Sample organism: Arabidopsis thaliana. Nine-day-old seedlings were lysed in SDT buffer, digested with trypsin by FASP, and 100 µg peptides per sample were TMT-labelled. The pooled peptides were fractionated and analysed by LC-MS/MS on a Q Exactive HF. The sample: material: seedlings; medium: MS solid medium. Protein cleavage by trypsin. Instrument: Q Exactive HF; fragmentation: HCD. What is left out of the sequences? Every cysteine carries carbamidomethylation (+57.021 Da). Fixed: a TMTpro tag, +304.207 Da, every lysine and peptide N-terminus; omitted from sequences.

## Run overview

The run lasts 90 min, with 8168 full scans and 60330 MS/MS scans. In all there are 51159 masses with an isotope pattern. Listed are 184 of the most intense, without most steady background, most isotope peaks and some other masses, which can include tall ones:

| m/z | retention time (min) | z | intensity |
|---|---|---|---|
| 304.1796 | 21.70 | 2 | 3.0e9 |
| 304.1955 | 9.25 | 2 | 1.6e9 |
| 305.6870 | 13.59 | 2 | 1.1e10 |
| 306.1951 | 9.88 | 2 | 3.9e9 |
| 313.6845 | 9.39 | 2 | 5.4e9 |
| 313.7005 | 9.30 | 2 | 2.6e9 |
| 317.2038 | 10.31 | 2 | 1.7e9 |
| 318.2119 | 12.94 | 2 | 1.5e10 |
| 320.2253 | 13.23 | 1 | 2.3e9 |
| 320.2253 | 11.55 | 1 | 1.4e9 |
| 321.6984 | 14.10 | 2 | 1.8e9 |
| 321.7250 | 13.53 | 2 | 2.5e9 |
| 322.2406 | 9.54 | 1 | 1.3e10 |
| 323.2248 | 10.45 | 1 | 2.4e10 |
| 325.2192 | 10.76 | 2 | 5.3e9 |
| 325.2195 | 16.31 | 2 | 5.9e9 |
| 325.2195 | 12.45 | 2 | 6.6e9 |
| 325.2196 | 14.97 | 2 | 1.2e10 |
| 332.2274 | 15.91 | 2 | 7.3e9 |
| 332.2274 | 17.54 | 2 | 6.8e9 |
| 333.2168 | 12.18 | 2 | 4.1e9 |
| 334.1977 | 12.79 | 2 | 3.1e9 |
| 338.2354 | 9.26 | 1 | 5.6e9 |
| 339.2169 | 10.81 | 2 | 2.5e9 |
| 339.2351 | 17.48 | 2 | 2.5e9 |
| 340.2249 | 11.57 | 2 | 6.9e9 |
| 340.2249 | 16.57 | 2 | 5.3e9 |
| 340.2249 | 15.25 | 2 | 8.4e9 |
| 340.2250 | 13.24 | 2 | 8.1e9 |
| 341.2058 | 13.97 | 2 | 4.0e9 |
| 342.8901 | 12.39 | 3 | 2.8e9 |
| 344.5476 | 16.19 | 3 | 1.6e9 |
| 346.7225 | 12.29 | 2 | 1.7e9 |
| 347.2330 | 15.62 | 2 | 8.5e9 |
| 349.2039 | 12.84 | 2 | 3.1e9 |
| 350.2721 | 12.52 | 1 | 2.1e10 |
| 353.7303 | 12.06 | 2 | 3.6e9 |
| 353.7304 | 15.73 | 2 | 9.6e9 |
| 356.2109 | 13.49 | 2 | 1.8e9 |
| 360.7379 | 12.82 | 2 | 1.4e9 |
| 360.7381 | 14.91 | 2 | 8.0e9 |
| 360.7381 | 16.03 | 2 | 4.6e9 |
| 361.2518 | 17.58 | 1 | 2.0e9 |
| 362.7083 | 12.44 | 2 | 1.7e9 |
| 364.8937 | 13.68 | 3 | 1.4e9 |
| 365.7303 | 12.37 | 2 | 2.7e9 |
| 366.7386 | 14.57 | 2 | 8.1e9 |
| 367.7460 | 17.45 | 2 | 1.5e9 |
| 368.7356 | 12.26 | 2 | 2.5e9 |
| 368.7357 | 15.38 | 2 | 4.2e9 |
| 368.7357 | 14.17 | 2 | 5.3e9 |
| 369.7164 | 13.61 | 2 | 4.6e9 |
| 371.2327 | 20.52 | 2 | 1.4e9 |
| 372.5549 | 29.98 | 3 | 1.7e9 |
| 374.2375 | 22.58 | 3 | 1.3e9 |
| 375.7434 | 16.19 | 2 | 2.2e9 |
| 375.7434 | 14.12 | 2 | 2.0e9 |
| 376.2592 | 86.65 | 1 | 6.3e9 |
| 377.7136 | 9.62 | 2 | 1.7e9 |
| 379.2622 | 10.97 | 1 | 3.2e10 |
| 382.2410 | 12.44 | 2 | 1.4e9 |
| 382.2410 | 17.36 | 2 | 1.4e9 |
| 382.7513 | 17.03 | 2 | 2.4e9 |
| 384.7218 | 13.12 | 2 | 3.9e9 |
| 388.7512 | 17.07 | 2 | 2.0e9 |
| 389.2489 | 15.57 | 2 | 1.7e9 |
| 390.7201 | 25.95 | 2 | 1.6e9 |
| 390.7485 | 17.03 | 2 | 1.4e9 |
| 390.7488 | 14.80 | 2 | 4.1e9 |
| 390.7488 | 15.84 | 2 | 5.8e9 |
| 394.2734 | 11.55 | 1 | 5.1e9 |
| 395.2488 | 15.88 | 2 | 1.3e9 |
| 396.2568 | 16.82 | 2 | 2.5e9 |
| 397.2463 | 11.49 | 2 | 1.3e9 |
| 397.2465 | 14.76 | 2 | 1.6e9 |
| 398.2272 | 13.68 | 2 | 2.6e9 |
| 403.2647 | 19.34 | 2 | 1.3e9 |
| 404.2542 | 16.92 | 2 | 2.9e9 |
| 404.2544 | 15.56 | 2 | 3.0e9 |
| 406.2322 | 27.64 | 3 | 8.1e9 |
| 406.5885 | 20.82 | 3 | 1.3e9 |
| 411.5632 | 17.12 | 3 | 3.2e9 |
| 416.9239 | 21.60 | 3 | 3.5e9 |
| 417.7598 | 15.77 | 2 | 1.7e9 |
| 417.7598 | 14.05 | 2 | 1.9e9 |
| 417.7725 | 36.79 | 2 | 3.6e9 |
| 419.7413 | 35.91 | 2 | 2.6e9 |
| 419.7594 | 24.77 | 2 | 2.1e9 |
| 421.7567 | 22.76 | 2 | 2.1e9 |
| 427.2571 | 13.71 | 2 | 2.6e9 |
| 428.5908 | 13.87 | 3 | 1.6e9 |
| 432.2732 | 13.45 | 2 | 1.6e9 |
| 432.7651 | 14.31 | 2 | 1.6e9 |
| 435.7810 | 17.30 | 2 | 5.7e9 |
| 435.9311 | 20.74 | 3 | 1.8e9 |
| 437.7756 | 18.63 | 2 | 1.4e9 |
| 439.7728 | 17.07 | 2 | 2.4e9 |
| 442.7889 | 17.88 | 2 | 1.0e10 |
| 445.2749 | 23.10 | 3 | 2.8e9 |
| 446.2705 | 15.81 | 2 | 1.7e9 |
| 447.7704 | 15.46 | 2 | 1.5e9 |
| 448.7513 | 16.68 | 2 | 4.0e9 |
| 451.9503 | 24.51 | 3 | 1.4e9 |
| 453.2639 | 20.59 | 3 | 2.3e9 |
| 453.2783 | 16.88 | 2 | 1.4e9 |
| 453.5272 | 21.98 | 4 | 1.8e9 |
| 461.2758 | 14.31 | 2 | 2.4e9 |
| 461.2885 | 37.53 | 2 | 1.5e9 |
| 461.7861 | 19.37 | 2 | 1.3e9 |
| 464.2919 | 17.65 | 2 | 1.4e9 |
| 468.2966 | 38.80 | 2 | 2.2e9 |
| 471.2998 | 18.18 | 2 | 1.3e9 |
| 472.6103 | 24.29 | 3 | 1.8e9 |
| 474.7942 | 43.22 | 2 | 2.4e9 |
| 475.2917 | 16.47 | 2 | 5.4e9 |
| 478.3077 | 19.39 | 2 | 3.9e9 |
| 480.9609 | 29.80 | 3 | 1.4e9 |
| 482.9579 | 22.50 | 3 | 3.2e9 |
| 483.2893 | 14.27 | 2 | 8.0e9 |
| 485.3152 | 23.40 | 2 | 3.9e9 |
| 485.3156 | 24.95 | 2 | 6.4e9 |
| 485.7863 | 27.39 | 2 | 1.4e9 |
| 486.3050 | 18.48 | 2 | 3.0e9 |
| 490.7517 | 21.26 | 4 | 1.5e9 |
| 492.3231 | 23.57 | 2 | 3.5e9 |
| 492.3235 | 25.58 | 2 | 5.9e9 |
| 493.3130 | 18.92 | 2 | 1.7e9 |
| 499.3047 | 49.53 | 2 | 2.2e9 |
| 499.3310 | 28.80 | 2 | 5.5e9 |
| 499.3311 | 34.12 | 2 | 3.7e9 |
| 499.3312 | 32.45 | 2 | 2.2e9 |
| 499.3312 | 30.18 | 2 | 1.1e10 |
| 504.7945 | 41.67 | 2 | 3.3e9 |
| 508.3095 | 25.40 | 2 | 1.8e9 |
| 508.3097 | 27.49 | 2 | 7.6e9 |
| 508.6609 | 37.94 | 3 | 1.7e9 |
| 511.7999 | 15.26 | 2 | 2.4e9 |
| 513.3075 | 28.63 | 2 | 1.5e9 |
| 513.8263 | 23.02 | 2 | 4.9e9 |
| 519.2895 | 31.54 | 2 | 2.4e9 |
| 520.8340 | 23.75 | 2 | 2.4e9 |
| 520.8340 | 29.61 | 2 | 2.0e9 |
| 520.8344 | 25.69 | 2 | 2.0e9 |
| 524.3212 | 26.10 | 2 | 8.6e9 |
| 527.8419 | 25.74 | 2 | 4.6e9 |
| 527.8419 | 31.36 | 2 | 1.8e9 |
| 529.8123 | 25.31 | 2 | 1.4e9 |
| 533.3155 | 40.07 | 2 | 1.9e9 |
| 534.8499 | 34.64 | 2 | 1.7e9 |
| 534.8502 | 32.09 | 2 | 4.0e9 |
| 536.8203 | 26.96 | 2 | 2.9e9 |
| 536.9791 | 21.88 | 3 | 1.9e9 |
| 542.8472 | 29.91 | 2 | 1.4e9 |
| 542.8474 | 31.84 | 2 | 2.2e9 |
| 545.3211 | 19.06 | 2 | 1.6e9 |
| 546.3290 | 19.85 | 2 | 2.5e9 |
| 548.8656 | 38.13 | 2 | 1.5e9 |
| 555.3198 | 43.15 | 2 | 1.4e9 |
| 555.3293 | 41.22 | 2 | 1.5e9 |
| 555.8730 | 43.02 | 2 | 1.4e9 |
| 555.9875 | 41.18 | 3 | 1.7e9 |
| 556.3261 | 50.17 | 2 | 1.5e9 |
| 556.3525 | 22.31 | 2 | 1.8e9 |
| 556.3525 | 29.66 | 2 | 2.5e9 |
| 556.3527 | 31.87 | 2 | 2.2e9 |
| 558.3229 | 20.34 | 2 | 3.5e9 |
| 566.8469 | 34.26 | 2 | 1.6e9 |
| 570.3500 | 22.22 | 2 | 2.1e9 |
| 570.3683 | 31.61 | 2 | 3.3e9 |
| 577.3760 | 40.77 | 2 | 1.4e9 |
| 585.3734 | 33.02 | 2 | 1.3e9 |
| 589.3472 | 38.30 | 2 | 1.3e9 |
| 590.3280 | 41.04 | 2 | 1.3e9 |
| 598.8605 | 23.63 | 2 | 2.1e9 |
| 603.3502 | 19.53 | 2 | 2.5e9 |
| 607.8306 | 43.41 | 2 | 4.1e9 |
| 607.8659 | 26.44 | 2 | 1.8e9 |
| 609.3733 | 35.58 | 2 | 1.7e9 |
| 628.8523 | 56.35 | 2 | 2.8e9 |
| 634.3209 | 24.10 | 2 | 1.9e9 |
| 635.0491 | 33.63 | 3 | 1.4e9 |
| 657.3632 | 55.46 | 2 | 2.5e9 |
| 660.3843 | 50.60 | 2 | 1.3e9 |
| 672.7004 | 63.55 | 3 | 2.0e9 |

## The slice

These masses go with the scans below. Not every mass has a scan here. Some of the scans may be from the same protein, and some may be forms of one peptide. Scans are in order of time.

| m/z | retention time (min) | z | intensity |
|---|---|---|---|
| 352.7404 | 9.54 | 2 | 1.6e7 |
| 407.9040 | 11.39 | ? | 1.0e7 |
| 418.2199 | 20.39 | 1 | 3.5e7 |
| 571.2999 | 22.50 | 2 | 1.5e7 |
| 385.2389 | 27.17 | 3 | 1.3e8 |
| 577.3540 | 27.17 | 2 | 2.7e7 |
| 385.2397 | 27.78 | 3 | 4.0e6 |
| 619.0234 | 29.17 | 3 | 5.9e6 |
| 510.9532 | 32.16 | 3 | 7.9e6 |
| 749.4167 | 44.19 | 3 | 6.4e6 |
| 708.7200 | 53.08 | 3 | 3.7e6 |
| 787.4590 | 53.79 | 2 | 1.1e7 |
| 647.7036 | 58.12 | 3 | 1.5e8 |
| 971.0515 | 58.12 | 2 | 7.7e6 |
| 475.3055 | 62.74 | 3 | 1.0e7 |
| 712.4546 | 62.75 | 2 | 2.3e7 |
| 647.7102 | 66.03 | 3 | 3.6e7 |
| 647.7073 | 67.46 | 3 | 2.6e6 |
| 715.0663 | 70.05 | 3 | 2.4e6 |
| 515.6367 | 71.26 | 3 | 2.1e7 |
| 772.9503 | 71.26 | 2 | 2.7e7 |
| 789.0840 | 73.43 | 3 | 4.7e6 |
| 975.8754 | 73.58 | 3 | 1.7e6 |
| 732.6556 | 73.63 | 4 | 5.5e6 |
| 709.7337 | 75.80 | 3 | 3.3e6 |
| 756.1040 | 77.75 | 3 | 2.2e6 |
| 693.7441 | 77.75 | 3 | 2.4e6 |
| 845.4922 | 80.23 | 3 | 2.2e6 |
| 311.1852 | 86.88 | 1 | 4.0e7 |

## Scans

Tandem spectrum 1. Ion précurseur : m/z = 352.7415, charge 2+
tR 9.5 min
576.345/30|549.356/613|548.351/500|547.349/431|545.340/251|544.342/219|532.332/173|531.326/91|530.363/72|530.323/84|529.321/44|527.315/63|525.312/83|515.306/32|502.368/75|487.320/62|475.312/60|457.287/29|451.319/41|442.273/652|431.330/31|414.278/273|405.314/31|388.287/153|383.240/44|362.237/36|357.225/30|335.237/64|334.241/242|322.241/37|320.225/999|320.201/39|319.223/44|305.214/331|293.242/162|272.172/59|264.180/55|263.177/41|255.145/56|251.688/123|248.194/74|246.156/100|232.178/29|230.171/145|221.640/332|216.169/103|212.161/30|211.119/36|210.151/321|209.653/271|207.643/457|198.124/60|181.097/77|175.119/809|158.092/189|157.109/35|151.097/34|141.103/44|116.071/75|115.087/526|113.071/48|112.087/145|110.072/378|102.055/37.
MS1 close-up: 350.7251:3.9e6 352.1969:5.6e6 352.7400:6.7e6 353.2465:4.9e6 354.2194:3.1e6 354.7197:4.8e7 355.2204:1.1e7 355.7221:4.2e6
Ion assignments: -
Leading candidate: not identified

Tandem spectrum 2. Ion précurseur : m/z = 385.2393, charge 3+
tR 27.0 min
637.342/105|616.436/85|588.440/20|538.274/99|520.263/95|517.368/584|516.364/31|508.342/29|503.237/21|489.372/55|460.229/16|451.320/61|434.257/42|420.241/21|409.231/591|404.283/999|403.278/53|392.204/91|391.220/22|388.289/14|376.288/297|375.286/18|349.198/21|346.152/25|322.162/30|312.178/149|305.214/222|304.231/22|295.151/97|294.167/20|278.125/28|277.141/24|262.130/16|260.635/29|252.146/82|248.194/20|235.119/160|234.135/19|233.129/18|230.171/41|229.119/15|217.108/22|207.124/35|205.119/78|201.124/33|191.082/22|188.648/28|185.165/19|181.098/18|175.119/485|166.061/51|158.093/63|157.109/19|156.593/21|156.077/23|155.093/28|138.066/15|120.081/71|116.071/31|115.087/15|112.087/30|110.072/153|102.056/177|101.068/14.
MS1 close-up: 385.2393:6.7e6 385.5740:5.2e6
Ion assignments:
m/z 175.119: y1
m/z 312.178: y2
m/z 156.593: y2^2+
m/z 409.231: y3
m/z 205.119: y3^2+
m/z 538.274: y4
m/z 637.342: y5
m/z 404.283: b1
m/z 517.368: b2
m/z 616.436: b3
m/z 157.109: y1-H2O
m/z 158.093: y1-NH3
m/z 294.167: y2-H2O
m/z 295.151: y2-NH3
m/z 391.220: y3-H2O
m/z 392.204: y3-NH3
m/z 520.263: y4-H2O
m/z 260.635: y4-H2O^2+
m/z 376.288: a1
m/z 489.372: a2
m/z 588.440: a3
m/z 201.124: VE-CO internal
m/z 207.124: PH-CO internal
m/z 229.119: VE internal
m/z 235.119: PH internal
m/z 102.056: imm E
m/z 110.072: imm H
m/z 112.087: imm R-NH3
m/z 305.214: tag ion
Leading candidate: VIVEPHR (confidence 0.99)

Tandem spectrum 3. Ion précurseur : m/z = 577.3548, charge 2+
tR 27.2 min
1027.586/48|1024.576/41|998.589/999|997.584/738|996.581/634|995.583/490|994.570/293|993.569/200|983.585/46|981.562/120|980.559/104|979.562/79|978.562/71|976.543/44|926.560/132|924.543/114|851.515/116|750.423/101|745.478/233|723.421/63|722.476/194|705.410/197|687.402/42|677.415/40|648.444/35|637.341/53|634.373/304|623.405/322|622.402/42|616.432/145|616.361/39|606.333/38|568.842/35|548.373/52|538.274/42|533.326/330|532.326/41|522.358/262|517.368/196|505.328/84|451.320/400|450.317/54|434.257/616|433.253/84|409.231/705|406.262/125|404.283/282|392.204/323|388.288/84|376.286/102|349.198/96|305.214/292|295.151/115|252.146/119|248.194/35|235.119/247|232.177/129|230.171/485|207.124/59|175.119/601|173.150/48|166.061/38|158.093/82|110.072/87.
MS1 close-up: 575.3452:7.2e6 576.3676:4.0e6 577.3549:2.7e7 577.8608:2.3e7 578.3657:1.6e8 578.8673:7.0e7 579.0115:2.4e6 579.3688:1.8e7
Same neutral mass as scan 2, at another charge and at about the same time. Shared peaks include that scan's b1, b2, b3, y1, y3, y4 and y5.
Ion assignments:
m/z 175.119: y1
m/z 409.231: y3
m/z 538.274: y4
m/z 637.341: y5
m/z 750.423: y6
m/z 404.283: b1
m/z 517.368: b2
m/z 616.432: b3
m/z 745.478: b4
m/z 158.093: y1-NH3
m/z 295.151: y2-NH3
m/z 392.204: y3-NH3
m/z 376.286: a1
m/z 568.842: p-NH3^2+
m/z 110.072: imm H
m/z 305.214: tag ion
Leading candidate: VIVEPHR (confidence 0.98)

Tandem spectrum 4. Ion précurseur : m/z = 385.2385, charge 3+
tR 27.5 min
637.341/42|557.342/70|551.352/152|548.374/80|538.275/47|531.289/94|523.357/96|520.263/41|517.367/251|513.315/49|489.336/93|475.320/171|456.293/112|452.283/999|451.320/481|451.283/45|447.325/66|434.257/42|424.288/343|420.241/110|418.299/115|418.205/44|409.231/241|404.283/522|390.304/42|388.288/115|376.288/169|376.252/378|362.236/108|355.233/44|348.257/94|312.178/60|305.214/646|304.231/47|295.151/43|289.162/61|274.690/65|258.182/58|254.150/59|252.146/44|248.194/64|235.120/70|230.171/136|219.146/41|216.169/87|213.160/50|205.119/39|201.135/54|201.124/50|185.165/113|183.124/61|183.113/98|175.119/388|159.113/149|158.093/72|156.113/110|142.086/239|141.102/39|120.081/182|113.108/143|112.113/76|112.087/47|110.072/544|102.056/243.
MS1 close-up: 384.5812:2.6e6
Same neutral mass as scan 3, in a different charge state and at about the same time. The peaks in common include scan 3's b1, b2, y1, y3, y4 and y5.
Ion assignments:
m/z 175.119: y1
m/z 312.178: y2
m/z 409.231: y3
m/z 205.119: y3^2+
m/z 538.275: y4
m/z 637.341: y5
m/z 404.283: b1
m/z 517.367: b2
m/z 158.093: y1-NH3
m/z 295.151: y2-NH3
m/z 520.263: y4-H2O
m/z 376.288: a1
m/z 102.056: imm E
m/z 110.072: imm H
m/z 112.087: imm R-NH3
m/z 305.214: tag ion
Leading candidate: VIVEPHR (confidence 0.99)

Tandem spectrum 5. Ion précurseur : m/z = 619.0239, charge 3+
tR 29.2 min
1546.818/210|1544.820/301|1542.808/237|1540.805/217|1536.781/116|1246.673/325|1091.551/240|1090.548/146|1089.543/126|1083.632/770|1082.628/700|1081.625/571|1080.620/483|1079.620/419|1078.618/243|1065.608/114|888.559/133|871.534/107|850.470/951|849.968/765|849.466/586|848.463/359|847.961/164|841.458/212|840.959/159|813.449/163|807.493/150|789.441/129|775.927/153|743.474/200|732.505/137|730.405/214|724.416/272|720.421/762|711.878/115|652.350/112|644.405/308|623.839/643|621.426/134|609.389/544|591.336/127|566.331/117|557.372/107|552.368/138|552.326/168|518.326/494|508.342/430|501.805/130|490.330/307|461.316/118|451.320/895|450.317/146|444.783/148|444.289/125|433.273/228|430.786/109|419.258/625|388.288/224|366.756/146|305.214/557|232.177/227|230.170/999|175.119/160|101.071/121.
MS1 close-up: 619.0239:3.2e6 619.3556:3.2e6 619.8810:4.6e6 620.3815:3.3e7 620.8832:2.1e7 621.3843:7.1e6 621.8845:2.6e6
Ion assignments:
m/z 451.320: y1
m/z 552.368: y2
m/z 609.389: y3
m/z 724.416: y4
m/z 461.316: b1
m/z 888.559: b5
m/z 444.783: b5^2+
m/z 501.805: b6^2+
m/z 566.331: b7^2+
m/z 1246.673: b8
m/z 623.839: b8^2+
m/z 652.350: b9^2+
m/z 557.372: b2-NH3
m/z 644.405: b3-NH3
m/z 743.474: b4-NH3
m/z 871.534: b5-NH3
m/z 101.071: imm Q
m/z 305.214: tag ion
Leading candidate: RISVQNEDGTK (confidence 0.99)

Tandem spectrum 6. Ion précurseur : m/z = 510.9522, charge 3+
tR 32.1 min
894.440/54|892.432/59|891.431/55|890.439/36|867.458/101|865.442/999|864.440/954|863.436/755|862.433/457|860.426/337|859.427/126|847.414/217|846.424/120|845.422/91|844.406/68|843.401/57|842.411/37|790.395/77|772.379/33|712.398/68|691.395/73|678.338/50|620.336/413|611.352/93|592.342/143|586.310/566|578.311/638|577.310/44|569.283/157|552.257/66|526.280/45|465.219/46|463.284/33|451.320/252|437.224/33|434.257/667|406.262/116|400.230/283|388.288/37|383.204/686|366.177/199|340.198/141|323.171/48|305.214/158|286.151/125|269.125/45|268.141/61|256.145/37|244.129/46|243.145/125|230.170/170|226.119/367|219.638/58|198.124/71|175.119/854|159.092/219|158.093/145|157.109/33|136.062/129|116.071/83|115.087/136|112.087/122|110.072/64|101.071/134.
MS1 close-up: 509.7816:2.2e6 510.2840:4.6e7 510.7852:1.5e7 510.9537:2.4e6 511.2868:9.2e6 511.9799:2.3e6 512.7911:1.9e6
Ion assignments:
m/z 451.320: y1
m/z 611.352: y2
m/z 712.398: y3
m/z 406.262: b1
m/z 463.284: b2
m/z 578.311: b3
m/z 691.395: b4
m/z 526.280: y6-NH3^2+
m/z 101.071: imm Q
m/z 305.214: tag ion
Leading candidate: TGDIQTCK (confidence 0.90)

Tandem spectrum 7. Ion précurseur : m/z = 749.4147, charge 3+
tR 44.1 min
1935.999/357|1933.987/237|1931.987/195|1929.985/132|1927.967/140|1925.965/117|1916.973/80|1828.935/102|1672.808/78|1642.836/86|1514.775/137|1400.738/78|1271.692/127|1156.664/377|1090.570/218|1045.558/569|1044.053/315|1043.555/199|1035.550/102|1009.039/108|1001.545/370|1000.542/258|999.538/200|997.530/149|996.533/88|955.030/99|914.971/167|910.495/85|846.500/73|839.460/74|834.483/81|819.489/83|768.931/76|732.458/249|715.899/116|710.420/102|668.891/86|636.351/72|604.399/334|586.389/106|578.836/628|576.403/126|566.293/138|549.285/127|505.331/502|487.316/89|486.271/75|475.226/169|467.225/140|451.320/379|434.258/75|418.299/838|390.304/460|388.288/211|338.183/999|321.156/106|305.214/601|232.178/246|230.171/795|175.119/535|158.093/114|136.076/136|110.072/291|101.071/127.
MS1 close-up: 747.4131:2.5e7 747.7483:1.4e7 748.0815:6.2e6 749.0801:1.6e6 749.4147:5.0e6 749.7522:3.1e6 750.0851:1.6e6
Ion assignments:
m/z 175.119: y1
m/z 338.183: y2
m/z 467.225: y3
m/z 566.293: y4
m/z 1156.664: y7
m/z 578.836: y7^2+
m/z 1271.692: y8
m/z 636.351: y8^2+
m/z 1400.738: y9
m/z 1514.775: y10
m/z 1642.836: y11
m/z 1828.935: y13
m/z 914.971: y13^2+
m/z 418.299: b1
m/z 505.331: b2
m/z 604.399: b3
m/z 732.458: b4
m/z 846.500: b5
m/z 1090.570: b7
m/z 955.030: b12^2+
m/z 158.093: y1-NH3
m/z 321.156: y2-NH3
m/z 487.316: b2-H2O
m/z 586.389: b3-H2O
m/z 390.304: a1
m/z 576.403: a3
m/z 101.071: imm Q
m/z 136.076: imm Y
m/z 305.214: tag ion
Leading candidate: ISVQNEDGTKVEYR (confidence 0.99)

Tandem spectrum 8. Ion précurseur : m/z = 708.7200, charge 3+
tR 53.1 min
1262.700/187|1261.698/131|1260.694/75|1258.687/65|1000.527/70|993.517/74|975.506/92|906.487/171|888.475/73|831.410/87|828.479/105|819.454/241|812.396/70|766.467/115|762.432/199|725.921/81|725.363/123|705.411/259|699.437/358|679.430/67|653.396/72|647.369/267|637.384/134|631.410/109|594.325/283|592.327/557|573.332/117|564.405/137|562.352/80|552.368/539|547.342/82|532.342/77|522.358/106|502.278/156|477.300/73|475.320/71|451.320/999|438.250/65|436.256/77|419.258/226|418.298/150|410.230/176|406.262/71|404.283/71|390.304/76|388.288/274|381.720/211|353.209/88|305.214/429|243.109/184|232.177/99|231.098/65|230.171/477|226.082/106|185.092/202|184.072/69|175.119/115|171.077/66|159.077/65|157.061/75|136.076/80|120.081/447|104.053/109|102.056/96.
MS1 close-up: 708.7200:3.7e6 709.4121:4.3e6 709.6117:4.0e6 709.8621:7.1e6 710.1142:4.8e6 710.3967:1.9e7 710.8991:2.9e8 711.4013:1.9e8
Ion assignments:
m/z 451.320: y1
m/z 552.368: y2
m/z 699.437: y3
m/z 828.479: y4
m/z 406.262: b1
m/z 477.300: b2
m/z 592.327: b3
m/z 705.411: b4
m/z 762.432: b5
m/z 819.454: b6
m/z 906.487: b7
m/z 993.517: b8
m/z 888.475: b7-H2O
m/z 975.506: b8-H2O
m/z 102.056: imm E
m/z 120.081: imm F
m/z 305.214: tag ion
Leading candidate: TADLGGSSTTTEFTK (confidence 0.90)
Likely co-fragmented peptide: MSAMSSASDNASDLK, charge 3, m/z 708.36; its peaks: y2 564.405, b3 594.325, y3 679.430, b4 725.363, y4 766.467, b5 812.396

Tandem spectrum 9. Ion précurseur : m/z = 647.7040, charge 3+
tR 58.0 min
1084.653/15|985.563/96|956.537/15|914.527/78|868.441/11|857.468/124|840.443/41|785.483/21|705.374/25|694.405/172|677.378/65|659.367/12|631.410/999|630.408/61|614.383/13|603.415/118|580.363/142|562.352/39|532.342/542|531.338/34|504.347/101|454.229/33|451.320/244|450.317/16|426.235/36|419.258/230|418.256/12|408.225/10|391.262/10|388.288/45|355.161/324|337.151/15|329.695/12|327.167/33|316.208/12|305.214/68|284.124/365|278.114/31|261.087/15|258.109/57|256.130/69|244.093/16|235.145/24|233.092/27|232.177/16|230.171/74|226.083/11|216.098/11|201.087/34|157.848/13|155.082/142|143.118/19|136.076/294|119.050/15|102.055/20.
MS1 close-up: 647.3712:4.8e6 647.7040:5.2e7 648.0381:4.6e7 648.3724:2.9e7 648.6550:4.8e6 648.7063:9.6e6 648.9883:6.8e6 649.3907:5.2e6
Ion assignments:
m/z 451.320: y1
m/z 580.363: y2
m/z 694.405: y3
m/z 857.468: y4
m/z 956.537: y5
m/z 419.258: b1
m/z 532.342: b2
m/z 631.410: b3
m/z 785.483: b5
m/z 914.527: b6
m/z 985.563: b7
m/z 562.352: y2-H2O
m/z 677.378: y3-NH3
m/z 840.443: y4-NH3
m/z 614.383: b3-NH3
m/z 391.262: a1
m/z 504.347: a2
m/z 603.415: a3
m/z 155.082: PG internal
m/z 201.087: EA internal
m/z 216.098: NE-CO internal
m/z 226.083: NE-H2O internal
m/z 244.093: NE internal
m/z 258.109: GEA internal
m/z 278.114: YN internal
m/z 284.124: PGE internal
m/z 355.161: PGEA internal
m/z 454.229: PGEAV internal
m/z 102.055: imm E
m/z 136.076: imm Y
m/z 305.214: tag ion
Leading candidate: NLVPGEAVYNEK (confidence 0.99)

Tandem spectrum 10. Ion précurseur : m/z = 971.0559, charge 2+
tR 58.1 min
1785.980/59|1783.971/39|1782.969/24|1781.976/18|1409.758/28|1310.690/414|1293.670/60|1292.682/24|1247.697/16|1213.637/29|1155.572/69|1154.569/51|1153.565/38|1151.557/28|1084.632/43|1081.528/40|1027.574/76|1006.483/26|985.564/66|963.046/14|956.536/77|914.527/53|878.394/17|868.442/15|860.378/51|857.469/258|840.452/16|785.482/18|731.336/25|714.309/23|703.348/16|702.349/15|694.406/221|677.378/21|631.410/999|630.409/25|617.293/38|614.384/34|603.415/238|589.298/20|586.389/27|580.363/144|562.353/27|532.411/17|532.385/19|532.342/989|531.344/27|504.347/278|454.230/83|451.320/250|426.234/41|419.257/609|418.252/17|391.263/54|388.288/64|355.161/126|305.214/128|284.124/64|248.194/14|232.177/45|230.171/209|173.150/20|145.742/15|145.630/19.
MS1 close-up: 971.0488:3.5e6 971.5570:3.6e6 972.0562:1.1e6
The same neutral mass as scan 9, at another charge and at about the same time. Recurring here: scan 9's b5, b6, b7, y1, y2, y3, y4 and y5.
Ion assignments:
m/z 451.320: y1
m/z 580.363: y2
m/z 694.406: y3
m/z 857.469: y4
m/z 956.536: y5
m/z 1027.574: y6
m/z 1213.637: y8
m/z 1310.690: y9
m/z 1409.758: y10
m/z 419.257: b1
m/z 532.342: b2
m/z 631.410: b3
m/z 785.482: b5
m/z 914.527: b6
m/z 985.564: b7
m/z 1084.632: b8
m/z 1247.697: b9
m/z 562.353: y2-H2O
m/z 677.378: y3-NH3
m/z 1292.682: y9-H2O
m/z 1293.670: y9-NH3
m/z 614.384: b3-NH3
m/z 391.263: a1
m/z 504.347: a2
m/z 603.415: a3
m/z 284.124: PGE internal
m/z 355.161: PGEA internal
m/z 454.230: PGEAV internal
m/z 617.293: PGEAVY internal
m/z 305.214: tag ion
Leading candidate: NLVPGEAVYNEK (confidence 0.99)

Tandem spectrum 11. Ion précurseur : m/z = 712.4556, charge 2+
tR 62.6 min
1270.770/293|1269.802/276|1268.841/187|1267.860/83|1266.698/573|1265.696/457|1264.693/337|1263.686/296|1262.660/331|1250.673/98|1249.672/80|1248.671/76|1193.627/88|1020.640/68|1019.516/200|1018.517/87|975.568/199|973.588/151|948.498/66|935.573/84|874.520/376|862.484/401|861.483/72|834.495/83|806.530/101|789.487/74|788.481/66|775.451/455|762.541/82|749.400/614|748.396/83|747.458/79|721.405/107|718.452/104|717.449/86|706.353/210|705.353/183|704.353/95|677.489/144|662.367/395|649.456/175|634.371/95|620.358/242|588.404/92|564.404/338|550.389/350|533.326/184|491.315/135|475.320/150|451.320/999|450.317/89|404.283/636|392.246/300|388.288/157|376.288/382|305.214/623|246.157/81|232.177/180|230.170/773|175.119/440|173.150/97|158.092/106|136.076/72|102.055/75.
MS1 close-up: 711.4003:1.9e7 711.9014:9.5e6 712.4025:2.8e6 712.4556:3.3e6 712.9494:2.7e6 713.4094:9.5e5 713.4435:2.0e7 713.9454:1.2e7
Ion assignments:
m/z 451.320: y1
m/z 550.389: y2
m/z 649.456: y3
m/z 762.541: y4
m/z 404.283: b1
m/z 533.326: b2
m/z 662.367: b3
m/z 775.451: b4
m/z 874.520: b5
m/z 973.588: b6
m/z 376.288: a1
m/z 634.371: a3
m/z 747.458: a4
m/z 102.055: imm E
m/z 305.214: tag ion
Leading candidate: VEELVVK (confidence 0.99)
Likely co-fragmented peptide: VALEACVQAR, charge 2, m/z 710.90; its peaks: y1 175.119, y2 246.157, b2 475.320, b3 588.404, y6 704.353, b4 717.449, b5 788.481

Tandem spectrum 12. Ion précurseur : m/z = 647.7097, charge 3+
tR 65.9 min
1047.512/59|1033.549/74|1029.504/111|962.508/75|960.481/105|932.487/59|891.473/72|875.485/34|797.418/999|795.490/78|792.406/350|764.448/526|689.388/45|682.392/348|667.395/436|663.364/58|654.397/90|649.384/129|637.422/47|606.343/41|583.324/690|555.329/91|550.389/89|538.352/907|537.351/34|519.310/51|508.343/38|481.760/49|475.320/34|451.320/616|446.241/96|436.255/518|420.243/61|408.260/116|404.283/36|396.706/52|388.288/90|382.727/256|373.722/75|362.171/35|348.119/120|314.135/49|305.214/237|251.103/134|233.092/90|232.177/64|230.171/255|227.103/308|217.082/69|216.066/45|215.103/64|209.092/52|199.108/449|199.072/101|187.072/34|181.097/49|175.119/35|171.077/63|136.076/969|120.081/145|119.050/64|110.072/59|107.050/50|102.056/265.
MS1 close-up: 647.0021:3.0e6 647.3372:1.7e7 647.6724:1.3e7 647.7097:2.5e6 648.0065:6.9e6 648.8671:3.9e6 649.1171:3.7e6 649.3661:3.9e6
Ion assignments:
m/z 451.320: y1
m/z 550.389: y2
m/z 637.422: y3
m/z 795.490: y5
m/z 420.243: b1
m/z 519.310: b2
m/z 606.343: b3
m/z 663.364: b4
m/z 792.406: b5
m/z 891.473: b6
m/z 962.508: b7
m/z 1033.549: b8
m/z 102.056: imm E
m/z 305.214: tag ion
Leading candidate: DVSGEVAAIGTSVK (confidence 0.90)

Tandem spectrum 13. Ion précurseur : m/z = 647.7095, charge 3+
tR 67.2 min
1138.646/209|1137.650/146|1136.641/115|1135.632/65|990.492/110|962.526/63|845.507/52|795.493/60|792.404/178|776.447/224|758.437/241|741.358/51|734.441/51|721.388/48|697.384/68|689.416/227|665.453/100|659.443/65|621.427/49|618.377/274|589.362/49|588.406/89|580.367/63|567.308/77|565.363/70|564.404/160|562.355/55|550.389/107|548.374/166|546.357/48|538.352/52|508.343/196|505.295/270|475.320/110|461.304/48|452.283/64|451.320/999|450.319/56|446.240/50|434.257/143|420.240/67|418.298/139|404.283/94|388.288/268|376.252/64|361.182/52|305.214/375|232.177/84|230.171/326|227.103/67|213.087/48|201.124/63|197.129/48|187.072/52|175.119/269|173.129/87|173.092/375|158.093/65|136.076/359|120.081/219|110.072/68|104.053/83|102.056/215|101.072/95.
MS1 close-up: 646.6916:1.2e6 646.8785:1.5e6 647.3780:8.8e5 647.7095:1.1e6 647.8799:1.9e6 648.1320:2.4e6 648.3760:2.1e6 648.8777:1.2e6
The same precursor as scan 12. Shared peaks include that scan's b1, b5, b7, y1, y2 and y5.
Ion assignments:
m/z 451.320: y1
m/z 550.389: y2
m/z 795.493: y5
m/z 420.240: b1
m/z 792.404: b5
m/z 962.526: b7
m/z 102.056: imm E
m/z 305.214: tag ion
Leading candidate: DVSGEVAAIGTSVK (confidence 0.90) or GILAADESTGTIGK (confidence 0.05)
Likely co-fragmented peptide: EALASLESQKEETIK, charge 4, m/z 647.88; its peaks: b2 505.295, y2 564.404, b3 618.377, y3 665.453, b4 689.416, b5 776.447

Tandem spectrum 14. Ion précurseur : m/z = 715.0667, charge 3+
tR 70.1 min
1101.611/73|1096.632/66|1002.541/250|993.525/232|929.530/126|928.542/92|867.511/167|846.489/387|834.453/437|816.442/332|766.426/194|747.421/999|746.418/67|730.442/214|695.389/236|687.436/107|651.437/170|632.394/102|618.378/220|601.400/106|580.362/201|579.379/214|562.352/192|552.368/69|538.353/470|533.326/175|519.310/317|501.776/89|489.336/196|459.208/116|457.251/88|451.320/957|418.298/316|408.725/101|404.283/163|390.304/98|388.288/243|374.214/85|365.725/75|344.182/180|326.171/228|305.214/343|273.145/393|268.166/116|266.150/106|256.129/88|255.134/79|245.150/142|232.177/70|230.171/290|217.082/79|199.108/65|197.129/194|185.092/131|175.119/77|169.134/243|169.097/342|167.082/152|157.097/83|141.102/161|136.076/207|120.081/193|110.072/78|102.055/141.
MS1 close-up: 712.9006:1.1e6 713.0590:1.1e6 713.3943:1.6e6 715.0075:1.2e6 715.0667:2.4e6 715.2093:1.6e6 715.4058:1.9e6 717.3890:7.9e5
Ion assignments:
m/z 451.320: y1
m/z 538.353: y2
m/z 651.437: y3
m/z 867.511: y5
m/z 418.298: b1
m/z 533.326: b2
m/z 632.394: b3
m/z 747.421: b4
m/z 846.489: b5
m/z 993.525: b6
m/z 929.530: b6-CH4SO
m/z 390.304: a1
m/z 102.055: imm E
m/z 305.214: tag ion
Leading candidate: LDVDVM[+15.9949]PSVSEISK (confidence 0.99)
Likely co-fragmented peptide: VDVESPAVLAPAKEPTPAPVEVADEK, charge 5, m/z 715.01; its peaks: b2 519.310, y2 580.362, b3 618.378, y3 695.389, y4 766.426, b5 834.453, b7 1002.541, b8 1101.611

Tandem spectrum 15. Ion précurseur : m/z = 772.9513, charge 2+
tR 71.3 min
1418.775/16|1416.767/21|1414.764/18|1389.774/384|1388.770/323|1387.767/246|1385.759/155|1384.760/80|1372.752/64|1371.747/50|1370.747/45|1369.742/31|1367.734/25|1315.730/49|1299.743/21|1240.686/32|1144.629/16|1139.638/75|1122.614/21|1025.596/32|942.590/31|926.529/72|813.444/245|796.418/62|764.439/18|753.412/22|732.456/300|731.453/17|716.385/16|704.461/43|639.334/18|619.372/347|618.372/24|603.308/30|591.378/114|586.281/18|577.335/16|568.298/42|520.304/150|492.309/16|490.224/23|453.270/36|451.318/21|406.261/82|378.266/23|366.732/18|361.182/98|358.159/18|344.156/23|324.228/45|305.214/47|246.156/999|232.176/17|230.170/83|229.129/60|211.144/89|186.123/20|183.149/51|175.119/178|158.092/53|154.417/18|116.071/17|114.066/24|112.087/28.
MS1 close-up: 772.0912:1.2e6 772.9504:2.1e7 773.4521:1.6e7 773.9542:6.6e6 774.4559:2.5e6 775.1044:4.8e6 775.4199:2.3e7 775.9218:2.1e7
Ion assignments:
m/z 175.119: y1
m/z 246.156: y2
m/z 361.182: y3
m/z 490.224: y4
m/z 603.308: y5
m/z 716.385: y6
m/z 813.444: y7
m/z 926.529: y8
m/z 1025.596: y9
m/z 1139.638: y10
m/z 406.261: b1
m/z 520.304: b2
m/z 619.372: b3
m/z 732.456: b4
m/z 942.590: b6
m/z 1299.743: b9
m/z 158.092: y1-NH3
m/z 229.129: y2-NH3
m/z 344.156: y3-NH3
m/z 586.281: y5-NH3
m/z 796.418: y7-NH3
m/z 1122.614: y10-NH3
m/z 378.266: a1
m/z 492.309: a2
m/z 591.378: a3
m/z 704.461: a4
m/z 764.439: p-NH3^2+
m/z 183.149: IP-CO internal
m/z 211.144: IP internal
m/z 324.228: IPI internal
m/z 358.159: IED internal
m/z 453.270: PIIE internal
m/z 568.298: PIIED internal
m/z 639.334: PIIEDA internal
m/z 112.087: imm R-NH3
m/z 305.214: tag ion
Leading candidate: TNVIPIIEDAR (confidence 0.99)

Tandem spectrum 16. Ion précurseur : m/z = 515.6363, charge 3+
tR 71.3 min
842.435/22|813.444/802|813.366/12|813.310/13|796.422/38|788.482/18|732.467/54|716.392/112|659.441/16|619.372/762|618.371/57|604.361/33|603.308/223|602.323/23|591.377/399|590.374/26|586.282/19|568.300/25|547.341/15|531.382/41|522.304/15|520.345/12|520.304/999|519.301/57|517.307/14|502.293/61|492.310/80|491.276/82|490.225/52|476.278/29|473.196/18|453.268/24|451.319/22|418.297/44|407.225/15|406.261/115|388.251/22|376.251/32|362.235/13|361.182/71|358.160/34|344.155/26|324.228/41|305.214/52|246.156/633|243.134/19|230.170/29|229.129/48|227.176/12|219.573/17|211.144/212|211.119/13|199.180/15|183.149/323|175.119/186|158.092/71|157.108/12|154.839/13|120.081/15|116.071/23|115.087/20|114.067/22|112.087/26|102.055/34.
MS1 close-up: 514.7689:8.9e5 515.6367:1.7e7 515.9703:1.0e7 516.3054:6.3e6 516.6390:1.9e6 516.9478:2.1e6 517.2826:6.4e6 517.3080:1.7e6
Same neutral mass as scan 15, at another charge and at about the same time. Recurring here: that scan's b3, y1, y2, y3, y4, y5, y6 and y7.
Ion assignments:
m/z 175.119: y1
m/z 246.156: y2
m/z 361.182: y3
m/z 490.225: y4
m/z 603.308: y5
m/z 716.392: y6
m/z 813.444: y7
m/z 407.225: y7^2+
m/z 406.261: b1
m/z 520.304: b2
m/z 619.372: b3
m/z 157.108: y1-H2O
m/z 158.092: y1-NH3
m/z 229.129: y2-NH3
m/z 344.155: y3-NH3
m/z 473.196: y4-NH3
m/z 586.282: y5-NH3
m/z 796.422: y7-NH3
m/z 502.293: b2-H2O
m/z 492.310: a2
m/z 591.377: a3
m/z 183.149: IP-CO internal
m/z 199.180: II-CO internal
m/z 211.144: IP internal
m/z 227.176: II internal
m/z 243.134: IE internal
m/z 324.228: IPI internal
m/z 358.160: IED internal
m/z 453.268: PIIE internal
m/z 568.300: PIIED internal
m/z 102.055: imm E
m/z 112.087: imm R-NH3
m/z 305.214: tag ion
Leading candidate: TNVIPIIEDAR (confidence 0.99)

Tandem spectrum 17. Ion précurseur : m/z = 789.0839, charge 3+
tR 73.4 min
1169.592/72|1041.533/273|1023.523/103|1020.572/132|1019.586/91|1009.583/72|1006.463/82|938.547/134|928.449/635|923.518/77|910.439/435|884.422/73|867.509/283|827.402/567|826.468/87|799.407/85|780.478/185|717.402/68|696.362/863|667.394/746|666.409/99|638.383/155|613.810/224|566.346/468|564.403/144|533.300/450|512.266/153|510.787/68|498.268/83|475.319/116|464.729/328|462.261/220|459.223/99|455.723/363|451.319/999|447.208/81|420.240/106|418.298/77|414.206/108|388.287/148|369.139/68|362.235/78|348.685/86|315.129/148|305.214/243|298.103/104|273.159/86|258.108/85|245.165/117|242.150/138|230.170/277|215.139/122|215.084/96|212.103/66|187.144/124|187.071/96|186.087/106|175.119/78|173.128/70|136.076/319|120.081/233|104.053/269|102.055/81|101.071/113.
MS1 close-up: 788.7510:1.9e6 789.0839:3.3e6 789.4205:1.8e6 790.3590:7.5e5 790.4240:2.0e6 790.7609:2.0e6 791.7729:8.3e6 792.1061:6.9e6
Ion assignments:
m/z 451.319: y1
m/z 566.346: y2
m/z 667.394: y3
m/z 780.478: y4
m/z 867.509: y5
m/z 938.547: y6
m/z 1009.583: y7
m/z 362.235: b1
m/z 533.300: b3
m/z 696.362: b4
m/z 827.402: b5
m/z 928.449: b6
m/z 1041.533: b7
m/z 1169.592: b8
m/z 910.439: b6-H2O
m/z 1023.523: b7-H2O
m/z 799.407: a5
m/z 186.087: QG internal
m/z 187.071: GE internal
m/z 187.144: TL-CO internal
m/z 215.139: TL internal
m/z 242.150: LQ internal
m/z 258.108: GEA internal
m/z 315.129: QGE internal
m/z 101.071: imm Q
m/z 102.055: imm E
m/z 104.053: imm M
m/z 136.076: imm Y
m/z 305.214: tag ion
Leading candidate: GGNYMTLQGEAASLTDK isolated at M+1 (confidence 0.99)

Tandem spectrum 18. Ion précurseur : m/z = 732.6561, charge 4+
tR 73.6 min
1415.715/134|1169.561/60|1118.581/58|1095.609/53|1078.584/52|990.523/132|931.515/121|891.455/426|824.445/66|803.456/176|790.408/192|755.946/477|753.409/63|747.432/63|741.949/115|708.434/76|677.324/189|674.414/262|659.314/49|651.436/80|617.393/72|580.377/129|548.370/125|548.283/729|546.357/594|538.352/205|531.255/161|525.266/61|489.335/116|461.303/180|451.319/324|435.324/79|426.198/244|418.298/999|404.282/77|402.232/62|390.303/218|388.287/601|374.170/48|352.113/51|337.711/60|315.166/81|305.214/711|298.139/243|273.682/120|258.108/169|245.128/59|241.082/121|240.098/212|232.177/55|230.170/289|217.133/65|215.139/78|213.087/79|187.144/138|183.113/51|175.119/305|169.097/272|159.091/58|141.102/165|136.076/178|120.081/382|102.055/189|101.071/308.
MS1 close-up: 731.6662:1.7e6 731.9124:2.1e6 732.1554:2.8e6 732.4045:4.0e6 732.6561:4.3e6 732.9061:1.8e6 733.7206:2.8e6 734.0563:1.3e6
Ion assignments:
m/z 175.119: y1
m/z 548.283: y4
m/z 677.324: y5
m/z 790.408: y6
m/z 891.455: y7
m/z 990.523: y8
m/z 1118.581: y9
m/z 1415.715: y12
m/z 418.298: b1
m/z 546.357: b2
m/z 674.414: b3
m/z 803.456: b4
m/z 931.515: b5
m/z 1078.584: b6
m/z 755.946: b7^2+
m/z 531.255: y4-NH3
m/z 659.314: y5-H2O
m/z 747.432: b7-NH3^2+
m/z 390.303: a1
m/z 141.102: PA-CO internal
m/z 169.097: PA internal
m/z 187.144: TL-CO internal
m/z 215.139: TL internal
m/z 217.133: PF-CO internal
m/z 240.098: QE-H2O internal
m/z 245.128: PF internal
m/z 258.108: QE internal
m/z 298.139: PAE internal
m/z 374.170: EPF internal
m/z 426.198: PAEQ internal
m/z 525.266: PAEQV internal
m/z 580.377: FK internal
m/z 708.434: QFK internal
m/z 101.071: imm Q
m/z 102.055: imm E
m/z 120.081: imm F
m/z 305.214: tag ion
Leading candidate: LQQEQFKPAEQVTLEPFER isolated at M+2 (confidence 0.99)

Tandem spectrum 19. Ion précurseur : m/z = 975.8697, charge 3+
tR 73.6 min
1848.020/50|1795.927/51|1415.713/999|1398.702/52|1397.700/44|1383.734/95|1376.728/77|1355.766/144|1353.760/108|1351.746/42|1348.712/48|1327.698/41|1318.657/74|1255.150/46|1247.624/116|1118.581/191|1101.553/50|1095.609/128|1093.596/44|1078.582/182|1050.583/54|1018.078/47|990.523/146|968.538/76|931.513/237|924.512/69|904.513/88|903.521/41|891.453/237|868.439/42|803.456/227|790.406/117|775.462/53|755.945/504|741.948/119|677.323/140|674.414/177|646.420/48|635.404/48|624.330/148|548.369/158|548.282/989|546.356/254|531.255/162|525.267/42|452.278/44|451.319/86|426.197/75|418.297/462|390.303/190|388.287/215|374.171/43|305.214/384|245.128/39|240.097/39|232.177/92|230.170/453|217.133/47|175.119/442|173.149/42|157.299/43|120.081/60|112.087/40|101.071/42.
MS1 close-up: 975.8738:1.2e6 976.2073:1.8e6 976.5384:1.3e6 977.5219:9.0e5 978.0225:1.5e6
Ion assignments:
m/z 175.119: y1
m/z 548.282: y4
m/z 677.323: y5
m/z 790.406: y6
m/z 891.453: y7
m/z 990.523: y8
m/z 1118.581: y9
m/z 1247.624: y10
m/z 1318.657: y11
m/z 1415.713: y12
m/z 1848.020: y13
m/z 924.512: y13^2+
m/z 418.297: b1
m/z 546.356: b2
m/z 674.414: b3
m/z 803.456: b4
m/z 931.513: b5
m/z 1078.582: b6
m/z 755.945: b7^2+
m/z 904.513: b10^2+
m/z 968.538: b11^2+
m/z 1018.078: b12^2+
m/z 531.255: y4-NH3
m/z 1101.553: y9-NH3
m/z 1397.700: y12-H2O
m/z 390.303: a1
m/z 646.420: a3
m/z 775.462: a4
m/z 903.521: a5
m/z 1050.583: a6
m/z 217.133: PF-CO internal
m/z 245.128: PF internal
m/z 374.171: EPF internal
m/z 426.197: PAEQ internal
m/z 525.267: PAEQV internal
m/z 101.071: imm Q
m/z 112.087: imm R-NH3
m/z 120.081: imm F
m/z 305.214: tag ion
m/z 1398.702: y12-H2O 13C
Leading candidate: LQQEQFKPAEQVTLEPFER (confidence 0.99)

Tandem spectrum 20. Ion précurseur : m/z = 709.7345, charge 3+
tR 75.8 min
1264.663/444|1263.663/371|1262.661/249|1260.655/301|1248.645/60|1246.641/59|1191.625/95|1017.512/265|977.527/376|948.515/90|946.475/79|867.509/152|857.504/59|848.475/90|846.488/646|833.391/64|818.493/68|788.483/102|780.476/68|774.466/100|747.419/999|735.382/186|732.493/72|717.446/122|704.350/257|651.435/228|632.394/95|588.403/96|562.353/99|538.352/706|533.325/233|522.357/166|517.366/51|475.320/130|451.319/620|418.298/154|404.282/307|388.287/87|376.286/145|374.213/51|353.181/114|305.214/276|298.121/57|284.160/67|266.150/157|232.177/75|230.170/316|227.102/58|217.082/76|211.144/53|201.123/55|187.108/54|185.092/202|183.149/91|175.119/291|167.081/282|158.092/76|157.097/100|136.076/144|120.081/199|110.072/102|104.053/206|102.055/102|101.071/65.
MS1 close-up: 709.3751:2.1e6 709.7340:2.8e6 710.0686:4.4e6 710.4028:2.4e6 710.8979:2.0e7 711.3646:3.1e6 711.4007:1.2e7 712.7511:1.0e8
Against scan 14, the neutral mass is about 16.00 Da lighter. Shared peaks include that scan's b2, b3, b4, b5, y1, y2, y3 and y5. Shifted by that mass: scan 14's b6 to 977.527.
Ion assignments:
m/z 451.319: y1
m/z 538.352: y2
m/z 651.435: y3
m/z 780.476: y4
m/z 867.509: y5
m/z 418.298: b1
m/z 533.325: b2
m/z 632.394: b3
m/z 747.419: b4
m/z 846.488: b5
m/z 977.527: b6
m/z 818.493: a5
m/z 157.097: PS-CO internal
m/z 167.081: PS-H2O internal
m/z 185.092: PS internal
m/z 187.108: SV internal
m/z 201.123: IS internal
m/z 217.082: SE internal
m/z 266.150: PSV-H2O internal
m/z 284.160: PSV internal
m/z 102.055: imm E
m/z 104.053: imm M
m/z 305.214: tag ion
Leading candidate: LDVDVMPSVSEISK (confidence 0.99)

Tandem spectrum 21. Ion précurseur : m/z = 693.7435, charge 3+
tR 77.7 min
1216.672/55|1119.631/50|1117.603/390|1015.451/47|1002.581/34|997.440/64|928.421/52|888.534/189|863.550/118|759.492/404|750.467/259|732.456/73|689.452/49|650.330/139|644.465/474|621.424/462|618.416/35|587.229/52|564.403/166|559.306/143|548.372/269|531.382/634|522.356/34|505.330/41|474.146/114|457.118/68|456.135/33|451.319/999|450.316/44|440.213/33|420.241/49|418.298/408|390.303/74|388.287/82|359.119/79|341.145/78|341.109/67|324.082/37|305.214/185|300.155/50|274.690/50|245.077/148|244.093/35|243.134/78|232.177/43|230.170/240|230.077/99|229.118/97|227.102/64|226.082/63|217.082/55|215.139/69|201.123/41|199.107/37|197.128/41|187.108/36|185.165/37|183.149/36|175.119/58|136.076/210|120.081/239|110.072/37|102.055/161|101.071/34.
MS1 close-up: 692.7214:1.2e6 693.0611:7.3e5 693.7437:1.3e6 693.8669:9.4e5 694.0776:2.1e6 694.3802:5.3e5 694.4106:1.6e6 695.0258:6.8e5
Ion assignments:
m/z 451.319: y1
m/z 564.403: y2
m/z 621.424: y3
m/z 750.467: y4
m/z 863.550: y5
m/z 418.298: b1
m/z 531.382: b2
m/z 644.465: b3
m/z 759.492: b4
m/z 888.534: b5
m/z 1002.581: b6
m/z 1117.603: b7
m/z 1216.672: b8
m/z 732.456: y4-H2O
m/z 390.303: a1
m/z 201.123: LD-CO internal
m/z 215.139: IE-CO internal
m/z 217.082: DE-CO internal
m/z 226.082: EN-H2O internal
m/z 229.118: LD internal
m/z 230.077: ND internal
m/z 243.134: IE internal
m/z 244.093: EN internal
m/z 245.077: DE internal
m/z 300.155: IEG internal
m/z 341.109: DEN-H2O internal
m/z 359.119: DEN internal
m/z 474.146: DEND internal
m/z 102.055: imm E
m/z 305.214: tag ion
Leading candidate: LILDENDVIEGLK (confidence 0.99)

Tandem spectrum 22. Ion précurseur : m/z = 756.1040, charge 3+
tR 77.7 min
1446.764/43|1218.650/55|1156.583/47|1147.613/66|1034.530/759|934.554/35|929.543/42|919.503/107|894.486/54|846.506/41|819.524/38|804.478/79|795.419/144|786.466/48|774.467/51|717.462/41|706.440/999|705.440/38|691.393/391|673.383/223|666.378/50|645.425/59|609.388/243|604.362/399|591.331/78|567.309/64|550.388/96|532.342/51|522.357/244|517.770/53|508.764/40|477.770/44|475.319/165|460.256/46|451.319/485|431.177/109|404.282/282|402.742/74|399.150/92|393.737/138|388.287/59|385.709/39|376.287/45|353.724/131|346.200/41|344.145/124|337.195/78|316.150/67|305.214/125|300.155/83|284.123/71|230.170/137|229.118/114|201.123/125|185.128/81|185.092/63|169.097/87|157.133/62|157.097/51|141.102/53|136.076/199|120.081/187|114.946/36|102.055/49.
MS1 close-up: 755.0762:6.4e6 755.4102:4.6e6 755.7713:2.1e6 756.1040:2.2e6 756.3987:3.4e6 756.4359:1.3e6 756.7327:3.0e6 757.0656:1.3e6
Ion assignments:
m/z 451.319: y1
m/z 522.357: y2
m/z 609.388: y3
m/z 706.440: y4
m/z 353.724: y4^2+
m/z 819.524: y5
m/z 934.554: y6
m/z 404.282: b1
m/z 475.319: b2
m/z 604.362: b3
m/z 691.393: b4
m/z 804.478: b5
m/z 919.503: b6
m/z 1034.530: b7
m/z 1147.613: b8
m/z 1218.650: b9
m/z 1446.764: b11
m/z 673.383: b4-H2O
m/z 786.466: b5-H2O
m/z 376.287: a1
m/z 157.097: PS-CO internal
m/z 157.133: LA-CO internal
m/z 185.092: PS internal
m/z 185.128: LA internal
m/z 201.123: SL internal
m/z 229.118: LD internal
m/z 300.155: DLA internal
m/z 316.150: SLD internal
m/z 344.145: LDD internal
m/z 431.177: SLDD internal
m/z 102.055: imm E
m/z 305.214: tag ion
Leading candidate: VAESLDDLALDIPSAK isolated at M+1 (confidence 0.99)

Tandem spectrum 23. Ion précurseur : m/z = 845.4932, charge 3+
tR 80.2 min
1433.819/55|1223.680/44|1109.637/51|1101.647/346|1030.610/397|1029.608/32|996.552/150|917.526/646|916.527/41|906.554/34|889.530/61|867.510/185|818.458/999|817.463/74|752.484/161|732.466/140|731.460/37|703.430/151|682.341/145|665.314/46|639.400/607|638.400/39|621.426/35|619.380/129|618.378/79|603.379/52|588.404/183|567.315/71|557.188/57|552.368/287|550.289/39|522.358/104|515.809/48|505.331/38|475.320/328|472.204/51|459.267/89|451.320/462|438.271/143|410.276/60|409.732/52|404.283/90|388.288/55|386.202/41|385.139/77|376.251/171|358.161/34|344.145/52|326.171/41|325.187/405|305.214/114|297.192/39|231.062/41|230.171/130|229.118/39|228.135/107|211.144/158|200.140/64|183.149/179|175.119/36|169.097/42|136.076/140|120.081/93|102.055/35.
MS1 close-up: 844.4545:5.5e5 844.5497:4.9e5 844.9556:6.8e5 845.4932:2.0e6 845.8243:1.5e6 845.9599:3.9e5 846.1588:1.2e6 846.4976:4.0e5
Ion assignments:
m/z 451.320: y1
m/z 552.368: y2
m/z 639.400: y3
m/z 752.484: y4
m/z 867.510: y5
m/z 996.552: y6
m/z 1109.637: y7
m/z 1223.680: y8
m/z 1433.819: y10
m/z 916.527: y14^2+
m/z 376.251: b1
m/z 475.320: b2
m/z 588.404: b3
m/z 703.430: b4
m/z 818.458: b5
m/z 917.526: b6
m/z 1030.610: b7
m/z 1101.647: b8
m/z 889.530: a6
m/z 169.097: AP internal
m/z 183.149: PL-CO internal
m/z 200.140: LN-CO internal
m/z 211.144: PL internal
m/z 228.135: LN internal
m/z 229.118: ID internal
m/z 231.062: DD internal
m/z 325.187: PLN internal
m/z 344.145: IDD internal
m/z 358.161: LED internal
m/z 438.271: PLNL internal
m/z 472.204: NLED internal
m/z 567.315: PLNLE internal
m/z 682.341: PLNLED internal
m/z 102.055: imm E
m/z 305.214: tag ion
Leading candidate: AVIDDVLAPLNLEDISTK (confidence 0.99)

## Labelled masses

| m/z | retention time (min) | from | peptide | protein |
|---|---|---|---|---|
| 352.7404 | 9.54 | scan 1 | no label | - |
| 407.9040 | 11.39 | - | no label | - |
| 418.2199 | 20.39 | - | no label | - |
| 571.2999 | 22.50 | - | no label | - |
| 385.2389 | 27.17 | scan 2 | VIVEPHR | FIB1 (or a close relative) |
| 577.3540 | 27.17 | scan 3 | VIVEPHR | FIB1 (or a close relative) |
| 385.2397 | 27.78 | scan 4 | VIVEPHR | FIB1 (or a close relative) |
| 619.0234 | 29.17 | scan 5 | RISVQNEDGTK | FIB1 (or a close relative) |
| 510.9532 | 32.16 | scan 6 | TGDIQTCK | OST1A |
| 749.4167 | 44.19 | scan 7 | ISVQNEDGTKVEYR | FIB1 |
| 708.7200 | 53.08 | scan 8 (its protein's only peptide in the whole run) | TADLGGSSTTTEFTK | IDH5 (rests on one peptide) |
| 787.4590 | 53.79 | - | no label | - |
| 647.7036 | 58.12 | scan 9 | NLVPGEAVYNEK | FIB1 (or a close relative) |
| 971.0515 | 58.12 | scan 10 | NLVPGEAVYNEK | FIB1 (or a close relative) |
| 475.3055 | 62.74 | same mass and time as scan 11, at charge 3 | VEELVVK | OST1A |
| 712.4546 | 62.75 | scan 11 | VEELVVK | OST1A |
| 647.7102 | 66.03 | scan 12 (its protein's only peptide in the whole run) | DVSGEVAAIGTSVK | Zinc-binding dehydrogenase, putative (Q8LBA4) (rests on one peptide) |
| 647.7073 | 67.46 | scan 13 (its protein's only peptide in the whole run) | DVSGEVAAIGTSVK | Zinc-binding dehydrogenase, putative (Q8LBA4) (rests on one peptide) |
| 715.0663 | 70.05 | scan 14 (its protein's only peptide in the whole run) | LDVDVM[+15.9949]PSVSEISK | HIPL2 (rests on one peptide) |
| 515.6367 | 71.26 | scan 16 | TNVIPIIEDAR | FIB1 (or a close relative) |
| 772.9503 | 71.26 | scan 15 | TNVIPIIEDAR | FIB1 (or a close relative) |
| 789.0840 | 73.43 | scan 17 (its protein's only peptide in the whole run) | GGNYMTLQGEAASLTDK isolated at M+1 | Zinc-binding dehydrogenase, putative (Q8LBA4) (rests on one peptide) |
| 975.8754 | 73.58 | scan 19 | LQQEQFKPAEQVTLEPFER | FIB1 (or a close relative) |
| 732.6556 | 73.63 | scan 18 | LQQEQFKPAEQVTLEPFER isolated at M+2 | FIB1 (or a close relative) |
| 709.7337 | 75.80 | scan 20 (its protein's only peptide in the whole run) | LDVDVMPSVSEISK | HIPL2 (rests on one peptide) |
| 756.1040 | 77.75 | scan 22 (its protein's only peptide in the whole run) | VAESLDDLALDIPSAK isolated at M+1 | MRF1 (rests on one peptide) |
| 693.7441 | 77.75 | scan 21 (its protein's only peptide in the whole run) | LILDENDVIEGLK | FKBP16-1 (rests on one peptide) |
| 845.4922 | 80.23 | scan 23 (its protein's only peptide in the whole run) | AVIDDVLAPLNLEDISTK | MRF1 (rests on one peptide) |
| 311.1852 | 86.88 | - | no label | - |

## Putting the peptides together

- Scans 2, 3, 4, 5, 7, 9, 10, 15, 16, 18 and 19: 6 peptides of rRNA 2'-O-methyltransferase fibrillarin 1 (FIB1, Q9FEF8). These scans cover residues 69-75, 93-119, 192-202 and 270-288 of its 308 residues. 5 of the peptides could also come from a close relative.
- Scans 6 and 11: 2 peptides of Dolichyl-diphosphooligosaccharide--protein glycosyltransferase subunit 1A (OST1A, Q9SFX3). These scans cover residues 508-515 and 552-558 of its 614 residues.
- Scans 12, 13 and 17: 2 peptides of Zinc-binding dehydrogenase, putative (Q8LBA4). These scans cover residues 98-111 and 264-280 of its 366 residues.
- Scans 22 and 23: 2 peptides of MA3 DOMAIN-CONTAINING TRANSLATION REGULATORY FACTOR 1 (MRF1, Q94BR1). These scans cover residues 366-381 and 525-542 of its 702 residues.